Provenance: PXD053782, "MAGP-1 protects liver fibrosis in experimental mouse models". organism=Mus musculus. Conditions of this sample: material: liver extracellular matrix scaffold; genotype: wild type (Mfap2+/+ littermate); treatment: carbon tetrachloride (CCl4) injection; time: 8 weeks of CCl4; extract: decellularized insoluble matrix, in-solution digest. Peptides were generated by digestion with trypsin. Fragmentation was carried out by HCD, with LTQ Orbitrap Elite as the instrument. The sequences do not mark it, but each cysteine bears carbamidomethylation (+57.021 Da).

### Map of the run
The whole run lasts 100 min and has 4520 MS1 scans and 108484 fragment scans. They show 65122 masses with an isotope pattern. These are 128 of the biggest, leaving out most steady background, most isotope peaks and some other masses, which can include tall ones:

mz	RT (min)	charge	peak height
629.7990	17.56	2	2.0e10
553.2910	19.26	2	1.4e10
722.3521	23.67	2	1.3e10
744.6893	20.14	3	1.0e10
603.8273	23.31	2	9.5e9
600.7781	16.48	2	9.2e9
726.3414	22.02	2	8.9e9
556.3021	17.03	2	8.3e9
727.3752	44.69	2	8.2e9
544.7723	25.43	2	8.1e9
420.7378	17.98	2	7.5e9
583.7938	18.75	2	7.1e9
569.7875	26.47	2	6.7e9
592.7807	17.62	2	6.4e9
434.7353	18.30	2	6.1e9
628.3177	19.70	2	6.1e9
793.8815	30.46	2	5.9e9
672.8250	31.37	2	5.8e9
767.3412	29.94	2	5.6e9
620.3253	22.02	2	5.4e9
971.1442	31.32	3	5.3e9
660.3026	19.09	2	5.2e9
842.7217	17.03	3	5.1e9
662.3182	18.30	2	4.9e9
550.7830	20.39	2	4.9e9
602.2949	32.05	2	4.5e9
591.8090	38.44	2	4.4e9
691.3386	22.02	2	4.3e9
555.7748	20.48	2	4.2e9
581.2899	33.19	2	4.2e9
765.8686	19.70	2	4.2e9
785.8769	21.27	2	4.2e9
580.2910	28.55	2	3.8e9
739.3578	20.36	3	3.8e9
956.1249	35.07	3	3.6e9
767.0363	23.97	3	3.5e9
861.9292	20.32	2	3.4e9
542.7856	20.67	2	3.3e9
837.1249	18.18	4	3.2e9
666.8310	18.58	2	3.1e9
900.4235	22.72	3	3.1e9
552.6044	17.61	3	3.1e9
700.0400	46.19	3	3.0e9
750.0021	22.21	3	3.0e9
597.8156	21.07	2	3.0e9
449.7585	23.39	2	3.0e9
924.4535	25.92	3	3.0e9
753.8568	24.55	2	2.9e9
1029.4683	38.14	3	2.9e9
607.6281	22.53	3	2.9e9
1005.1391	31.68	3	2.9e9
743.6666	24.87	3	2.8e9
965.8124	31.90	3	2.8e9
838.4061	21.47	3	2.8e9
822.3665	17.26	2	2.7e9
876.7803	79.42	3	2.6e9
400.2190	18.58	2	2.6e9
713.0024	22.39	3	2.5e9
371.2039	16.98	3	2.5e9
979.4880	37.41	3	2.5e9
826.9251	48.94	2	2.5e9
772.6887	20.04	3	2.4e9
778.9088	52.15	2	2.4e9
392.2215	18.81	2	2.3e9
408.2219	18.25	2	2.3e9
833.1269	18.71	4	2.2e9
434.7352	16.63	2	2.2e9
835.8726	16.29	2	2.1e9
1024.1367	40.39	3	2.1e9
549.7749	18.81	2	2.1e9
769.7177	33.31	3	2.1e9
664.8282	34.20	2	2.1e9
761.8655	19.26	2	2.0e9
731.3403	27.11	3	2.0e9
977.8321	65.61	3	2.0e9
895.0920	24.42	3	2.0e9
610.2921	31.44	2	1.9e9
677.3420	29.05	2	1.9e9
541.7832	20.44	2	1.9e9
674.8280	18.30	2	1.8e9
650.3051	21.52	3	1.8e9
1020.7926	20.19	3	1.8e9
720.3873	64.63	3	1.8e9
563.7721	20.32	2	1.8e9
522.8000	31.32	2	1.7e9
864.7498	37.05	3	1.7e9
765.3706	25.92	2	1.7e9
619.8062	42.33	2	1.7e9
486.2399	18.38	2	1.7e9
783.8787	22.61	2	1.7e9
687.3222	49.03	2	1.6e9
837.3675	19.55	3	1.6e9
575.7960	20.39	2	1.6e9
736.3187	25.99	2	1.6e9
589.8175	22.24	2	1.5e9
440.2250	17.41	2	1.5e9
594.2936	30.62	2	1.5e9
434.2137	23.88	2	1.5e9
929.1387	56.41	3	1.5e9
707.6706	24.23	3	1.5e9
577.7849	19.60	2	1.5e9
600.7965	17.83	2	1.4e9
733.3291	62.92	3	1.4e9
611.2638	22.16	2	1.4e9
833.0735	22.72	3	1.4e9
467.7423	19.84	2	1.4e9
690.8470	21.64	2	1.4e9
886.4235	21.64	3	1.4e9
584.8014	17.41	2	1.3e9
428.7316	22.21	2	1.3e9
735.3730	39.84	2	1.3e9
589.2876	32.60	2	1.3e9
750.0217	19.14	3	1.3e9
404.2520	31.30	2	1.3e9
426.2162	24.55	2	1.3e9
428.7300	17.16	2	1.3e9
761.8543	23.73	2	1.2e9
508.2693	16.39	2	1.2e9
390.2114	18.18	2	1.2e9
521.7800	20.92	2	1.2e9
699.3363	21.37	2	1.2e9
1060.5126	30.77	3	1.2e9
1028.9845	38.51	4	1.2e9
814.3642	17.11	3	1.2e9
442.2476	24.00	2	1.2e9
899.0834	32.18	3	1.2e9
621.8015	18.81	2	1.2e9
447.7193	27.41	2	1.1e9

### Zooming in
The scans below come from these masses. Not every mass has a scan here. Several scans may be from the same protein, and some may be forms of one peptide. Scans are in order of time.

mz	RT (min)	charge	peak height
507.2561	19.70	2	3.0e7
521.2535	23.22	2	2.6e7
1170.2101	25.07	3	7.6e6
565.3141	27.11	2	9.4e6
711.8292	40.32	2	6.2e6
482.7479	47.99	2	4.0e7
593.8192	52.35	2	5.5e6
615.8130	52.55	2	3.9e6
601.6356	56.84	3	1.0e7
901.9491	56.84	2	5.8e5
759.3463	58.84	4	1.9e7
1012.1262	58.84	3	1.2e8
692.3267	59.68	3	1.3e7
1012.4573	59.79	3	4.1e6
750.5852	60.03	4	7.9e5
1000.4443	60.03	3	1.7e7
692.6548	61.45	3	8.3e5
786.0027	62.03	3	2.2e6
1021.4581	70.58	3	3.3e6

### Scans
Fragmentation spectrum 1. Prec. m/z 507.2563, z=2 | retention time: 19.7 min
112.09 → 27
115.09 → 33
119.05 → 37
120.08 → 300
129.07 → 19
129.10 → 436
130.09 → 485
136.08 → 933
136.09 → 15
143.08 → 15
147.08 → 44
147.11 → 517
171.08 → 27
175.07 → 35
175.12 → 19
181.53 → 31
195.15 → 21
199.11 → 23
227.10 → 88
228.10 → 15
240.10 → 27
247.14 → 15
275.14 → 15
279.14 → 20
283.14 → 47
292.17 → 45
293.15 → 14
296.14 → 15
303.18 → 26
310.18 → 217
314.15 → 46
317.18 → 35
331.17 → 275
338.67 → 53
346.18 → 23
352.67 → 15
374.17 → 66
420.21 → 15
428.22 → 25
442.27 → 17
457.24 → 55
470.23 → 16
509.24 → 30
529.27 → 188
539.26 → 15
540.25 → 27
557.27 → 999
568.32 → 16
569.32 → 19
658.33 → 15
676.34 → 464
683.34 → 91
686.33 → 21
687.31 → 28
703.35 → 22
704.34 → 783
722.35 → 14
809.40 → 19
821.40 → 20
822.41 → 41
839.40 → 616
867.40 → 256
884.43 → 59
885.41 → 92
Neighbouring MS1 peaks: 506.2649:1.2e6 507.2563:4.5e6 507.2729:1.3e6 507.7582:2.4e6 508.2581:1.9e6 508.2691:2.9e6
What it could be: {"SSRPEFYK": 0.99}
What each peak is: 557.27: b5, 136.08: Y immonium, 704.34: b6, 839.40: a7, 147.11: y1, 130.09: y1-NH3, 676.34: a6, 129.10: y1-H2O, 120.08: F immonium, 331.17: b3, 867.40: b7, 310.18: y2, 529.27: a5, 683.34: y5, 227.10: int(PE), 374.17: int(PEF), 457.24: y3, 314.15: b3-NH3, 292.17: y2-H2O, 147.08: a2, 822.41: y6-NH3, 175.07: b2, 687.31: b6-NH3, 112.09: R-NH3 immonium, 540.25: b5-NH3, 303.18: a3, 428.22: b4, 199.11: int(PE-CO), 686.33: b6-H2O, 279.14: b5^2, 470.23: int(SRPE), 352.67: b6^2, 539.26: b5-H2O, 293.15: y2-NH3

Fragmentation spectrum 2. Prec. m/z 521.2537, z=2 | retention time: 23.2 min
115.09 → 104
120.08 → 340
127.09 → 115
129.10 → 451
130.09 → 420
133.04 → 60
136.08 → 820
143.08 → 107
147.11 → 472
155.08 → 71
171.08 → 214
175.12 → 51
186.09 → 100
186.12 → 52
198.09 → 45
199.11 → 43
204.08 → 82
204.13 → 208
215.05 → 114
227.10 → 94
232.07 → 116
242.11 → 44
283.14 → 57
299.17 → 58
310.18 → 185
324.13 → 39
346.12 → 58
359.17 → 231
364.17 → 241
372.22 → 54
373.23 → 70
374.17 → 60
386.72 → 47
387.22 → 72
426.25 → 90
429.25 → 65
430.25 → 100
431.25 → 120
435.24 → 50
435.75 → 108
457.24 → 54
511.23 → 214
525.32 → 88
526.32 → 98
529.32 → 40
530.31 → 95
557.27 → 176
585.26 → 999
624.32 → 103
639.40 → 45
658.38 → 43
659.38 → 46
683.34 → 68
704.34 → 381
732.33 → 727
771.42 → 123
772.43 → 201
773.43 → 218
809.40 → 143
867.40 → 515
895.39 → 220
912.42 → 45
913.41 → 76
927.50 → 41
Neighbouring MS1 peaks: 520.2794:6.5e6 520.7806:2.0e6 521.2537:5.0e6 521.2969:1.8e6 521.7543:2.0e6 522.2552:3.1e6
What it could be: {"S(+27.99)SRPEFYK": 0.30, "SS(+27.99)RPEFYK": 0.30, "(+27.99)-SSRPEFYK": 0.25}
What each peak is (top candidate): 585.26: b5, 136.08: Y immonium, 732.33: b6, 867.40: a7, 147.11: y1, 129.10: y1-H2O, 130.09: y1-NH3, 704.34: a6, 120.08: F immonium, 359.17: b3, 895.39: b7, 310.18: y2, 557.27: a5, 227.10: int(PE), 683.34: y5, 374.17: int(PEF), 457.24: y3, 199.11: int(PE-CO)

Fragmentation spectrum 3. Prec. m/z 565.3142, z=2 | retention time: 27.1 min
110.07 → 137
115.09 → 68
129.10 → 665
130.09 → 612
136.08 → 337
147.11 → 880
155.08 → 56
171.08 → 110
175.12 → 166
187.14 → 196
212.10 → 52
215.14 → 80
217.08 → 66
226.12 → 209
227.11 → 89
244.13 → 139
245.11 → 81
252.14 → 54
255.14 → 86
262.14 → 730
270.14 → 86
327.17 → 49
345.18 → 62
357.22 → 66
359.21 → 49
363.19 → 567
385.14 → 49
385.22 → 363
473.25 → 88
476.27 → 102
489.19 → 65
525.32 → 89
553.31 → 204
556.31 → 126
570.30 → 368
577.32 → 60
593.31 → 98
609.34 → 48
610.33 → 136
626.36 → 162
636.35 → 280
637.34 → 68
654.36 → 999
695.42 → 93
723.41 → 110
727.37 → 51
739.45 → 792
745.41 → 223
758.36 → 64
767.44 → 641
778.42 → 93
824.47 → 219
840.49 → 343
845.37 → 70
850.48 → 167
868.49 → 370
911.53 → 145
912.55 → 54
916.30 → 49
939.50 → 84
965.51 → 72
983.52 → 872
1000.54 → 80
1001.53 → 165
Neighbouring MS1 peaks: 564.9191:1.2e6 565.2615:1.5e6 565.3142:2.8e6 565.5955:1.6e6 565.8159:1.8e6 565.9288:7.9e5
What it could be: {"(+27.99)-LSRPATITDK": 0.80, "LS(+27.99)RPATITDK": 0.10}
What each peak is (top candidate): 654.36: b6, 147.11: y1, 983.52: b9, 739.45: a7, 262.14: y2, 129.10: y1-H2O, 767.44: b7, 130.09: y1-NH3, 363.19: y3, 868.49: b8, 385.22: b3, 840.49: a8, 636.35: b6-H2O, 745.41: y7, 553.31: b5, 187.14: int(TI-CO), 850.48: b8-H2O, 626.36: a6, 244.13: y2-H2O, 556.31: prec-H2O^2, 476.27: y4, 525.32: a5, 270.14: int(PAT), 245.11: y2-NH3, 215.14: int(TI), 965.51: b9-H2O, 217.08: int(TD), 357.22: a3, 345.18: y3-H2O, 577.32: y5, 252.14: int(PAT-H2O)

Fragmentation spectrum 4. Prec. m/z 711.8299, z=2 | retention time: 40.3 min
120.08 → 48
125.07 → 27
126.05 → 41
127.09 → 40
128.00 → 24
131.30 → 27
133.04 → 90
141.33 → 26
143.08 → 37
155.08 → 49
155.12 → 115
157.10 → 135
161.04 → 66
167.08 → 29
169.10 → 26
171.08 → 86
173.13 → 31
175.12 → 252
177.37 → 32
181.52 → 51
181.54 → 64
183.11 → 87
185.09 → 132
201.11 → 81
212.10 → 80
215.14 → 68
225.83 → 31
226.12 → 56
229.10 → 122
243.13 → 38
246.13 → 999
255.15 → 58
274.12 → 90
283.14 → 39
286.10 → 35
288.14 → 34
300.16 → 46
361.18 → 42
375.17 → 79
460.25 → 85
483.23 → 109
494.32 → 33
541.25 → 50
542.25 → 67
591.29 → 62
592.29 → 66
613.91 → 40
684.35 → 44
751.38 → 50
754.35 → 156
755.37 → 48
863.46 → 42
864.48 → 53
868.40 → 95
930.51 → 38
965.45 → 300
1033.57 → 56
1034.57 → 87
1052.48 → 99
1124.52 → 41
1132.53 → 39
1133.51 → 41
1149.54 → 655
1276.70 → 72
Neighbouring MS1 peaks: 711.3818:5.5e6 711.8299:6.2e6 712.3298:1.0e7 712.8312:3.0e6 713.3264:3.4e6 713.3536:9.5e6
What it could be: {"CLPSPNYMVADR": 0.99}
What each peak is: 246.13: a2, 1149.54: y10, 965.45: y8, 175.12: y1, 754.35: y6, 157.10: int(PS-CO), 185.09: int(PS), 483.23: y8^2, 1052.48: y9, 868.40: y7, 133.04: a1, 274.12: b2, 460.25: y4, 212.10: int(PN), 375.17: int(PNY), 591.29: y5, 361.18: y3, 1133.51: b10, 167.08: int(PS-H2O)

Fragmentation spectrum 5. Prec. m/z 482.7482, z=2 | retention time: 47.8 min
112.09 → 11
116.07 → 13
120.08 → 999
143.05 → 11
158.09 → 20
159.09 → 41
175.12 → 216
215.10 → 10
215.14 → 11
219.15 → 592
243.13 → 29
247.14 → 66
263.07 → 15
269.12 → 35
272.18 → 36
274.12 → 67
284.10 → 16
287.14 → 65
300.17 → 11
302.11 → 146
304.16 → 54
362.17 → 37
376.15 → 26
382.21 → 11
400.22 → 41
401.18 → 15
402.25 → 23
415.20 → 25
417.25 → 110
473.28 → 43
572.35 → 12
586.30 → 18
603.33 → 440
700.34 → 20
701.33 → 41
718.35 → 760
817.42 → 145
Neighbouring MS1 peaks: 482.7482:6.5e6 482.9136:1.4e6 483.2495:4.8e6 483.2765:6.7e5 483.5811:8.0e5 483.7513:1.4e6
What it could be: {"FVDWIER": 0.99}
What each peak is: 120.08: F immonium, 718.35: y5, 219.15: a2, 603.33: y4, 175.12: y1, 302.11: int(DW), 817.42: y6, 417.25: y3, 274.12: int(DW-CO), 247.14: b2, 287.14: y2-NH3, 304.16: y2, 159.09: W immonium, 400.22: y3-NH3, 701.33: y5-NH3, 362.17: b3, 272.18: int(WI-CO), 243.13: int(IE), 415.20: int(DWI), 158.09: y1-NH3, 700.34: y5-H2O, 586.30: y4-NH3, 401.18: int(VDW), 112.09: R-NH3 immonium, 215.14: int(IE-CO), 300.17: int(WI), 215.10: int(VD)
Probable co-eluting peptide: M(+15.99)DLLEEQVAGAVR, charge 3, m/z 482.91; its peaks: 263.07: b2, 376.15: b3, 402.25: y4, 473.28: y5, 572.35: y6

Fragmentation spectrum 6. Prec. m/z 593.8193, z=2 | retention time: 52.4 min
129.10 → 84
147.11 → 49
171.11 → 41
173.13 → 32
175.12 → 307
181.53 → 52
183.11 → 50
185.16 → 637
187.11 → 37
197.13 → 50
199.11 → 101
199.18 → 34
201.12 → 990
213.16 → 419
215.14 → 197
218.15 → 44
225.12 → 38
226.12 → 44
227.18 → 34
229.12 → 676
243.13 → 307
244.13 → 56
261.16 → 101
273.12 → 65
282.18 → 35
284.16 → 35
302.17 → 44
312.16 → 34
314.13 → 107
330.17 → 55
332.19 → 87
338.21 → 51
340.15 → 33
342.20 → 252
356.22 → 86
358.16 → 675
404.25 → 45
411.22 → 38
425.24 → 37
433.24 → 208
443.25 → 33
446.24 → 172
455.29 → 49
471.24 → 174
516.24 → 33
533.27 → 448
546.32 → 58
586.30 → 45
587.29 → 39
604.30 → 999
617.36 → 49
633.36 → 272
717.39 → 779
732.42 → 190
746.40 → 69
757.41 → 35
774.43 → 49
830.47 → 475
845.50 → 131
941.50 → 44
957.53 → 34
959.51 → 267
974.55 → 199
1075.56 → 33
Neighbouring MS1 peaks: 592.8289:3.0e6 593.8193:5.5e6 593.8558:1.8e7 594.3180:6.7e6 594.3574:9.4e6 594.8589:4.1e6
What it could be: {"(+27.99)-GLDVQEISVAK": 0.40, "something else": 0.60}
What each peak is: 201.12: y2-NH3, 314.13: b3, 199.11: b2, 129.10: y1-H2O, 147.11: y1, 774.43: y7, 404.25: y4, 218.15: y2, 171.11: a2, 757.41: y7-NH3

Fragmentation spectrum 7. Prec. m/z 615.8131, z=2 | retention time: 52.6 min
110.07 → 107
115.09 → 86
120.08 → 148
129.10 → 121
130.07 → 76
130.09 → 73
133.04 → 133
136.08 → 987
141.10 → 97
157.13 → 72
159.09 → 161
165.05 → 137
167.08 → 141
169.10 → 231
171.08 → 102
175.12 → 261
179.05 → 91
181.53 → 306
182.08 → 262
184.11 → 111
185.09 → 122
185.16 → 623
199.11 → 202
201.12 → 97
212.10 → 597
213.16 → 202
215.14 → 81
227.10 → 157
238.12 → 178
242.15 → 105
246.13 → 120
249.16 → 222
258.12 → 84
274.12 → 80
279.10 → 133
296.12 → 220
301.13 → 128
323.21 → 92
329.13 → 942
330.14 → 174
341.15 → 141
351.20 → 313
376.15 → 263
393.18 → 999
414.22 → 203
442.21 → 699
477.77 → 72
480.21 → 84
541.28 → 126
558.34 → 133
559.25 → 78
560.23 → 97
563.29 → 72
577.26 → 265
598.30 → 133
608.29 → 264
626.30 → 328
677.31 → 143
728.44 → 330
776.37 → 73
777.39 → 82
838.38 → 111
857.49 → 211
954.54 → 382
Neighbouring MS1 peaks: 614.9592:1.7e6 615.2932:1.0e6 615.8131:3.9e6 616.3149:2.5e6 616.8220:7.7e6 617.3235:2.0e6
What it could be: {"VIPACLPSPNY": 0.99}
What each peak is: 393.18: y3, 136.08: Y immonium, 329.13: int(PAC), 442.21: int(IPAC), 185.16: a2, 626.30: int(PACLPS), 577.26: y5, 376.15: y3-NH3, 182.08: y1, 296.12: y2, 213.16: b2, 279.10: y2-NH3, 133.04: C(cam) immonium, 541.28: b5, 560.23: y5-NH3, 480.21: y4, 559.25: y5-H2O

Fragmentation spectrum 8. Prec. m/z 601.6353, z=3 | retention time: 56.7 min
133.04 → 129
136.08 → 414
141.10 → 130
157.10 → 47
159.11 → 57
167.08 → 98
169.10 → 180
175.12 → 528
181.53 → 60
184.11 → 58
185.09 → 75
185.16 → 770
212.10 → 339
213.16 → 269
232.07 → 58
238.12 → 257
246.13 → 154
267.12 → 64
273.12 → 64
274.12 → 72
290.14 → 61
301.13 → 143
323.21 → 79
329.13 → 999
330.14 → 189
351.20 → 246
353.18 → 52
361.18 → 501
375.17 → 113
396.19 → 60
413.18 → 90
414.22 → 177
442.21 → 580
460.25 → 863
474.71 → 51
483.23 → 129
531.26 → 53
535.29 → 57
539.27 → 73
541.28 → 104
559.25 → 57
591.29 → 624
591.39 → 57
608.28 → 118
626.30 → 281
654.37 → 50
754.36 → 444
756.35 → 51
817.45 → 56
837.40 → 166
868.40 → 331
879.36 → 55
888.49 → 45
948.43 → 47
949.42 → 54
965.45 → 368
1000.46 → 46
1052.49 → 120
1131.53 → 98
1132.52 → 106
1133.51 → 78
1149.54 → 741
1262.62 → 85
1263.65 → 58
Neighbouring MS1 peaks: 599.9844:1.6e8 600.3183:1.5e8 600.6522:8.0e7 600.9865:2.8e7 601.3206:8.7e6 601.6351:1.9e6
Against scan 4, the neutral mass is about 380.24 Da heavier. Shared peaks include that scan's y4, y5, y6, y7, y8, y8^2, y9 and y10.
What it could be: {"VIPACLPSPNYMVADR": 0.99}
What each peak is: 329.13: int(PAC), 460.25: y4, 185.16: a2, 1149.54: y10, 591.29: y5, 442.21: int(IPAC), 175.12: y1, 361.18: y3, 754.36: y6, 136.08: Y immonium, 965.45: y8, 212.10: int(PN), 868.40: y7, 626.30: int(PACLPS), 213.16: b2, 169.10: int(PA), 246.13: int(CL-CO), 141.10: int(PA-CO), 133.04: C(cam) immonium, 483.23: y8^2, 1052.49: y9, 375.17: int(PNY), 1132.52: y10-H2O isotope, 541.28: b5, 1131.53: y10-H2O, 167.08: int(PS-H2O), 1262.62: y11, 185.09: int(PS), 539.27: int(PACLP), 274.12: int(CL), 273.12: y2-NH3, 290.14: y2, 396.19: int(PSPN), 184.11: int(PN-CO), 232.07: int(AC), 559.25: int(PSPNY), 474.71: y8-NH3^2, 157.10: int(PS-CO), 948.43: y8-NH3

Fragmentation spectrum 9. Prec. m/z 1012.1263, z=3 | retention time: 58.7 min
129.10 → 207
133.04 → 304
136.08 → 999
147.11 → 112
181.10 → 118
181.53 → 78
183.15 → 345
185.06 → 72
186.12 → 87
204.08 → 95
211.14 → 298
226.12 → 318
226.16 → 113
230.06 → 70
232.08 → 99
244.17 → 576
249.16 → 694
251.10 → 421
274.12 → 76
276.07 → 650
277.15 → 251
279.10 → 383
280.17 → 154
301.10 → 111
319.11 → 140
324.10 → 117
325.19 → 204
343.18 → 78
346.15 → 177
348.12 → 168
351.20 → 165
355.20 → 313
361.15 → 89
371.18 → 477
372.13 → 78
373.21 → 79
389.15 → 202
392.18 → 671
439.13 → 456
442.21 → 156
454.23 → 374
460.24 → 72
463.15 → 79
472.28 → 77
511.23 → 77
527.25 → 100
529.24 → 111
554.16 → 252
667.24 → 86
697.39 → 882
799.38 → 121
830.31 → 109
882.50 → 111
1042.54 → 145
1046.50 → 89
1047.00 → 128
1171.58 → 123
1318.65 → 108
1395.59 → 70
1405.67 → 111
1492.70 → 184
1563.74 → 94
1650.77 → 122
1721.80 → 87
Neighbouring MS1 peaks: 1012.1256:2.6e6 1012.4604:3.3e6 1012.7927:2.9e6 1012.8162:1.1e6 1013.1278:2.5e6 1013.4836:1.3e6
What it could be: {"LYDYCDIPLCASASSFECGKPQVEPK": 0.99}
What each peak is: 136.08: Y immonium, 697.39: y6, 249.16: a2, 392.18: b3, 276.07: int(CD), 244.17: y2, 371.18: int(PLC), 439.13: int(DYC), 251.10: int(YD-CO), 279.10: int(YD), 454.23: int(PQVE), 183.15: int(IP-CO), 226.12: int(PQ), 355.20: y3-H2O, 133.04: C(cam) immonium, 211.14: int(IP), 554.16: int(DYCD), 277.15: b2, 129.10: y1-H2O, 325.19: int(PQV), 389.15: int(CDI), 1492.70: y13, 346.15: int(CGK), 442.21: int(PLCA), 1042.54: y9, 319.11: int(CAS), 1047.00: y19^2 isotope, 1171.58: y10, 1650.77: y15, 324.10: int(YC), 226.16: y2-H2O, 147.11: y1, 529.24: int(PLCAS), 1405.67: y12, 882.50: y8, 301.10: int(CAS-H2O), 830.31: b6, 1318.65: y11, 232.08: int(CA), 204.08: int(CA-CO), 1563.74: y14, 1046.50: y19^2, 1721.80: y16, 186.12: int(GK), 373.21: y3, 472.28: y4, 274.12: int(LC)

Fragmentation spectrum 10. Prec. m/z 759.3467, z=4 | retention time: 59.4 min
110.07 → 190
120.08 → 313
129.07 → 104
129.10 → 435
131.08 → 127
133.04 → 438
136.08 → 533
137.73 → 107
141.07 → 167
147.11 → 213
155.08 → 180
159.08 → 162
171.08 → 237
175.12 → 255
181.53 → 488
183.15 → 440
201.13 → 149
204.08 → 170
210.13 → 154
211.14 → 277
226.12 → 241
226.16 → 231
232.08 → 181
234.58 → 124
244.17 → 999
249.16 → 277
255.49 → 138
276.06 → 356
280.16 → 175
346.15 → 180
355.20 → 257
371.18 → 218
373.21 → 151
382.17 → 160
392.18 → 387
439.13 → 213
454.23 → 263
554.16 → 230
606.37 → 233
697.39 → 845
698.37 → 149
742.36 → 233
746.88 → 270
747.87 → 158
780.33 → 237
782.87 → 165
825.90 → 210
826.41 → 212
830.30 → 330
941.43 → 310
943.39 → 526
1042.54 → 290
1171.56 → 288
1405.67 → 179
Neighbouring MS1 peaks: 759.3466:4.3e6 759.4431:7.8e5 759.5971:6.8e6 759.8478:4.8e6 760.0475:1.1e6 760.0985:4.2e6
The same neutral mass as scan 9, at another charge. Recurring here: scan 9's b6, y1, y2, y3, y6, y9, y10 and y12.
What it could be: {"LYDYCDIPLCASASSFECGKPQVEPK": 0.90}
What each peak is: 244.17: y2, 697.39: y6, 136.08: Y immonium, 943.39: b7, 183.15: int(IP-CO), 133.04: C(cam) immonium, 129.10: y1-H2O, 392.18: b3, 276.06: int(CD), 830.30: b6, 120.08: F immonium, 941.43: y17^2, 1042.54: y9, 1171.56: y10, 249.16: a2, 211.14: int(IP), 454.23: int(PQVE), 355.20: y3-H2O, 226.12: int(PQ), 226.16: y2-H2O, 554.16: int(DYCD), 371.18: int(PLC), 439.13: int(DYC), 147.11: y1, 825.90: y15^2, 232.08: int(CA), 1405.67: y12, 204.08: int(CA-CO), 141.07: int(AS-H2O), 159.08: int(AS), 373.21: y3, 131.08: int(AS-CO)

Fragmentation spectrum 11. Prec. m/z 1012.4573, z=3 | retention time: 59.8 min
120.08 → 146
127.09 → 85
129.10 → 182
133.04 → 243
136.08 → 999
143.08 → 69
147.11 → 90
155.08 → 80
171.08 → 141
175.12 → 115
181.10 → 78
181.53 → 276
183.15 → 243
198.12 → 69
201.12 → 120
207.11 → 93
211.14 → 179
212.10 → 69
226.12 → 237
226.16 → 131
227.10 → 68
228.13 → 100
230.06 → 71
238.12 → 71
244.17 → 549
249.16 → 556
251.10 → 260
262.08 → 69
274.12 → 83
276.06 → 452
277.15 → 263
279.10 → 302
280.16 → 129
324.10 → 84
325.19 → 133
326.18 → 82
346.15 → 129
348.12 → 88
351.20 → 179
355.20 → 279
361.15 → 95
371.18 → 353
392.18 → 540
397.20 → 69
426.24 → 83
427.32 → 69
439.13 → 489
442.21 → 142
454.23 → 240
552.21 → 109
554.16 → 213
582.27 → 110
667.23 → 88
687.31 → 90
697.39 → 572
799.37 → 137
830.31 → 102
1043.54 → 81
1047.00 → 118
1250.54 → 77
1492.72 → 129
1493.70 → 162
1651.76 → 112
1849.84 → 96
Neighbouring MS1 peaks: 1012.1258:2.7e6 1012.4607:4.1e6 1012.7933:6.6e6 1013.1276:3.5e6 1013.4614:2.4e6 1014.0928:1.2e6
What it could be: {"LYDYCDIPLCASASSFECGKPQVEPK picked at isotope +1": 0.45, "something else": 0.55}
What each peak is: 136.08: Y immonium, 697.39: y6, 249.16: a2, 244.17: y2, 392.18: b3, 439.13: int(DYC), 371.18: int(PLC), 355.20: y3-H2O, 277.15: b2, 133.04: C(cam) immonium, 454.23: int(PQVE), 554.16: int(DYCD), 129.10: y1-H2O, 120.08: F immonium, 442.21: int(PLCA), 325.19: int(PQV), 226.16: y2-H2O, 1492.72: y13, 552.21: int(YCDI), 830.31: b6, 147.11: y1

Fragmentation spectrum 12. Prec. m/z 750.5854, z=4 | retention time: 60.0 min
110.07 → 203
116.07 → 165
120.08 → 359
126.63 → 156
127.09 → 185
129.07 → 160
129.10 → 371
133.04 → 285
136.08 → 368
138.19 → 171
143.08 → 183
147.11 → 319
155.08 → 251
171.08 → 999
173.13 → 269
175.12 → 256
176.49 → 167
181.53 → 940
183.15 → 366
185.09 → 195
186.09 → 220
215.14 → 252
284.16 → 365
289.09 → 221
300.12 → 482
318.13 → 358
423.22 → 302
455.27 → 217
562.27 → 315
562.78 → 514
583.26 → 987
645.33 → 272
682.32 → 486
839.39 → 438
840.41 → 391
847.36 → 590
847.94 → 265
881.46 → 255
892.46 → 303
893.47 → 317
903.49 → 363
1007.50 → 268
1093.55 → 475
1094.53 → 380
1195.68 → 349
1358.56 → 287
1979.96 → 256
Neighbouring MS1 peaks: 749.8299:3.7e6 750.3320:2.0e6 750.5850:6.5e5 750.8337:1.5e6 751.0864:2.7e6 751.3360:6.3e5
What it could be: {"STELCAGQLAGGVDSCQGDSGGPLVCFEK": 0.90}
What each peak is: 171.08: b2-H2O, 583.26: y4, 847.36: b8, 682.32: y5, 300.12: b3-H2O, 129.10: y1-H2O, 120.08: F immonium, 318.13: b3, 147.11: y1, 892.46: y7, 423.22: y3, 133.04: C(cam) immonium, 186.09: int(AGG)

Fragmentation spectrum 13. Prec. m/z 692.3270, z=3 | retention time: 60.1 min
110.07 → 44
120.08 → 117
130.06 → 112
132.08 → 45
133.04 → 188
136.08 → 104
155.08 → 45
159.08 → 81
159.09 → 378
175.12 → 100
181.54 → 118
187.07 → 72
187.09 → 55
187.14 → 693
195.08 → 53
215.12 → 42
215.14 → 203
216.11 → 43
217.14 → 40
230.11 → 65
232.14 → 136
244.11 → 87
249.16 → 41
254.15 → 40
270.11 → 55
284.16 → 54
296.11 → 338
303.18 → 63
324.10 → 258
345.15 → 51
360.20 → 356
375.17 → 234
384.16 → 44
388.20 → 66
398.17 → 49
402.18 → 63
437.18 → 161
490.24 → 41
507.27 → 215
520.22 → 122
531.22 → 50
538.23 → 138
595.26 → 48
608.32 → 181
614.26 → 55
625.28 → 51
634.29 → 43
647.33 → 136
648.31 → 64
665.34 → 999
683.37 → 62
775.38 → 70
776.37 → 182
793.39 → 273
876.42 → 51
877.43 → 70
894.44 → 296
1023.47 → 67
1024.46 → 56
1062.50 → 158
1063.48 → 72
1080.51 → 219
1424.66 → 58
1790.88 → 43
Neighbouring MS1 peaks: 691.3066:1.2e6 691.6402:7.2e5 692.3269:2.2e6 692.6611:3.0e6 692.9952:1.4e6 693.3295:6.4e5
What it could be: {"TICYITGWGETQGTFGAGR": 0.99}
What each peak is: 665.34: y7, 187.14: a2, 159.09: W immonium, 360.20: y4, 296.11: int(CY-CO), 894.44: y9, 793.39: y8, 324.10: int(CY), 375.17: b3, 1080.51: y11, 507.27: y5, 215.14: b2, 133.04: C(cam) immonium, 776.37: y8-NH3, 608.32: y6, 437.18: int(ICY), 1062.50: y11-H2O, 538.23: b4, 647.33: y7-H2O, 232.14: y2, 520.22: b4-H2O, 120.08: F immonium, 136.08: Y immonium, 175.12: y1, 244.11: int(GW), 159.08: int(TG), 187.07: int(GE), 1063.48: y11-NH3, 775.38: y8-H2O, 388.20: y8-H2O^2, 230.11: int(TQ), 648.31: y7-NH3, 303.18: y3, 402.18: int(TGWG), 1424.66: y14, 345.15: int(TGW), 625.28: y12-NH3^2, 876.42: y9-H2O, 216.11: int(GW-CO), 490.24: y5-NH3

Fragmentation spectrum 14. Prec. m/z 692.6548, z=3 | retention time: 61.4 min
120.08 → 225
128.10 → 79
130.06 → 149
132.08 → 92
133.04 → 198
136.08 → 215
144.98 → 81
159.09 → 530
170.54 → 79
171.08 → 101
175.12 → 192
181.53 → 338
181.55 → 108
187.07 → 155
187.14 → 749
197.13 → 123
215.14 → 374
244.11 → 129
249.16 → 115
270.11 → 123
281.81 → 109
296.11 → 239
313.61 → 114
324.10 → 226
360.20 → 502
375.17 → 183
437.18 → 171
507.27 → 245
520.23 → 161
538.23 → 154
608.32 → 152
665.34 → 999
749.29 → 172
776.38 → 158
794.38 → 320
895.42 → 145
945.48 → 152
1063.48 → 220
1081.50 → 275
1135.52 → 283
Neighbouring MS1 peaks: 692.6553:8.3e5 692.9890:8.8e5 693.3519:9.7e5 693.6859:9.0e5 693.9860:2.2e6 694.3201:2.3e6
Compared with scan 13, the neutral mass is about 0.98 Da heavier. Recurring here: that scan's b2, b3, b4, y1, y4, y5, y6 and y7. Shifted by that mass: scan 13's y8 to 794.38, y11 to 1081.50.
What it could be: {"TICYITGWGETQ(+0.98)GTFGAGR": 0.99}
What each peak is: 665.34: y7, 187.14: a2, 159.09: W immonium, 360.20: y4, 215.14: b2, 794.38: y8, 1081.50: y11, 507.27: y5, 296.11: int(CY-CO), 324.10: int(CY), 120.08: F immonium, 1063.48: y11-H2O, 136.08: Y immonium, 133.04: C(cam) immonium, 175.12: y1, 375.17: b3, 437.18: int(ICY), 520.23: b4-H2O, 187.07: int(GE), 538.23: b4, 608.32: y6, 197.13: b2-H2O

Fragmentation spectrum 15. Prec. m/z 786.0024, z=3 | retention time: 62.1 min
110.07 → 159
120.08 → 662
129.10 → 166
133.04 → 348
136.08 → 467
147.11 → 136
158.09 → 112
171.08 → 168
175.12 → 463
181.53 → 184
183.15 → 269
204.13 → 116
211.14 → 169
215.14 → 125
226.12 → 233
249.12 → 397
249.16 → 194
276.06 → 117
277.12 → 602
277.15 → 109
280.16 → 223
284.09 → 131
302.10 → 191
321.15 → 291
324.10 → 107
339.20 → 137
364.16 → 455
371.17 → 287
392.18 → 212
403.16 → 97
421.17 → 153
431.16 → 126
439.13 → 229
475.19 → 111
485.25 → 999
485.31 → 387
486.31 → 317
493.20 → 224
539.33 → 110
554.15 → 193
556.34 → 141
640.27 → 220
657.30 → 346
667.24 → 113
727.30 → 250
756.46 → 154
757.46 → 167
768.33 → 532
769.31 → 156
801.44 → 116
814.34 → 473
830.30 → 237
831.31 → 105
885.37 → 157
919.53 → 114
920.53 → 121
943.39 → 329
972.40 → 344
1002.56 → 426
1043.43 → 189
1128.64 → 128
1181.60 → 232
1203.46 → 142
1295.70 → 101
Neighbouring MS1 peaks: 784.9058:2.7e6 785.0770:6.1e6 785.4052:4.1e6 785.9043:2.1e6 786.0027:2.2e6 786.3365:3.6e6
Against scan 9, the neutral mass is about 678.37 Da lighter. Recurring here: scan 9's b2, b3, b6 and y1. Moved by the same mass: that scan's y8 to 204.13 (y2 here), y9 to 364.16 (y3 here), y10 to 493.20 (y4 here), y11 to 640.27 (y5 here), y12 to 727.30 (y6 here).
What it could be: {"LYDYCDIPLCASASSFECGK": 0.99}
What each peak is: 120.08: F immonium, 814.34: y7, 136.08: Y immonium, 364.16: y3, 133.04: C(cam) immonium, 972.40: y9, 943.39: b7, 371.17: int(PLC), 727.30: y6, 830.30: b6, 439.13: int(DYC), 493.20: y4, 640.27: y5, 392.18: b3, 249.16: a2, 554.15: int(DYCD), 1043.43: y10, 129.10: y1-H2O, 885.37: y8, 1203.46: y11, 147.11: y1, 204.13: y2, 475.19: y4-H2O, 277.15: b2

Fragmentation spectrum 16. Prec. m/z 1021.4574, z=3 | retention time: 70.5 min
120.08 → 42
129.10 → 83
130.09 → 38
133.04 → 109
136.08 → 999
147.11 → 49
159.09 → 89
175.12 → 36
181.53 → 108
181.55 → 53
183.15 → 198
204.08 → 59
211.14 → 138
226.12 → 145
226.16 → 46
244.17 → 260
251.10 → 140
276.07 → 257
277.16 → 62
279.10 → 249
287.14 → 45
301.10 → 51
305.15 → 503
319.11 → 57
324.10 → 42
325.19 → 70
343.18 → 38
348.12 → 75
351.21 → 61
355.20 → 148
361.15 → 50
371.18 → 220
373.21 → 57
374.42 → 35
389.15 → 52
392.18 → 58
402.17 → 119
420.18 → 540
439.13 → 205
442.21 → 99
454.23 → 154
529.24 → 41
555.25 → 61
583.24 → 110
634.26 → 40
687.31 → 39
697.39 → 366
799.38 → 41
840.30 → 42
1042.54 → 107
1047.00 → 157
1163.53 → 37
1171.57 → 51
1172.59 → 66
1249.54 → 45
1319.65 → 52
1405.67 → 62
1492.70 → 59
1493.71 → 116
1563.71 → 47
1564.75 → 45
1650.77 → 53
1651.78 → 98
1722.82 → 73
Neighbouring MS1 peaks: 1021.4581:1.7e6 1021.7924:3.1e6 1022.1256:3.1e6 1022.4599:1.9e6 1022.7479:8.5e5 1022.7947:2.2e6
What it could be: {"(+27.99)-LYDYCDIPLCASASSFECGKPQVEPK": 0.35, "something else": 0.65}
What each peak is: 136.08: Y immonium, 420.18: b3, 305.15: b2, 697.39: y6, 244.17: y2, 276.07: int(CD), 279.10: int(YD), 371.18: int(PLC), 439.13: int(DYC), 183.15: int(IP-CO), 454.23: int(PQVE), 355.20: y3-H2O, 226.12: int(PQ), 251.10: int(YD-CO), 211.14: int(IP), 402.17: b3-H2O, 583.24: b4, 133.04: C(cam) immonium, 1042.54: y9, 442.21: int(PLCA), 1651.78: y15 isotope, 129.10: y1-H2O, 325.19: int(PQV), 277.16: a2, 1405.67: y12, 1492.70: y13, 392.18: a3, 319.11: int(CAS), 373.21: y3, 1650.77: y15, 389.15: int(CDI), 301.10: int(CAS-H2O), 1171.57: y10, 147.11: y1, 226.16: y2-H2O, 287.14: b2-H2O, 840.30: b6-H2O, 324.10: int(YC), 120.08: F immonium, 529.24: int(PLCAS), 130.09: y1-NH3, 1163.53: b9-H2O

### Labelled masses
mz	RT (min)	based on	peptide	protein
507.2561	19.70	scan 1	SSRPEFYK	Plg
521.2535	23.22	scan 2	S(+27.99)SRPEFYK (site uncertain)	Plg
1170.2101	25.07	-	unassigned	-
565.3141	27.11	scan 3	(+27.99)-LSRPATITDK (site uncertain)	Plg
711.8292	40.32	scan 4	CLPSPNYMVADR	Plg
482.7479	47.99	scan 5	FVDWIER	Plg
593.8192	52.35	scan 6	(+27.99)-GLDVQEISVAK (only a guess)	Plg, if the peptide is right
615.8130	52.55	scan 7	VIPACLPSPNY	Plg
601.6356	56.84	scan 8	VIPACLPSPNYMVADR	Plg
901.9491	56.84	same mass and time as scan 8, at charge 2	VIPACLPSPNYMVADR	Plg
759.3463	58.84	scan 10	LYDYCDIPLCASASSFECGKPQVEPK	Plg
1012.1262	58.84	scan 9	LYDYCDIPLCASASSFECGKPQVEPK	Plg
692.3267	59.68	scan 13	TICYITGWGETQGTFGAGR	Plg
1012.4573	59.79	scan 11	LYDYCDIPLCASASSFECGKPQVEPK picked at isotope +1 (only a guess)	Plg, if the peptide is right
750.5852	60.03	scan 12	STELCAGQLAGGVDSCQGDSGGPLVCFEK	Plg
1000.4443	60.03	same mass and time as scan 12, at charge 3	STELCAGQLAGGVDSCQGDSGGPLVCFEK	Plg
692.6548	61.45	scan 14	TICYITGWGETQ(+0.98)GTFGAGR	Plg
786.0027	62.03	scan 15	LYDYCDIPLCASASSFECGK	Plg
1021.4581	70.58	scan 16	(+27.99)-LYDYCDIPLCASASSFECGKPQVEPK (only a guess)	Plg, if the peptide is right

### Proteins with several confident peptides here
- Scans 1, 2, 3, 4, 5, 7, 8, 9, 10, 12, 13, 14 and 15: 10 peptides of Plasminogen (Plg, P20918). These scans cover residues 551-576, 629-636, 673-717, 743-771 and 801-807 of its 812 residues. Scans 6, 11 and 16 may belong here too.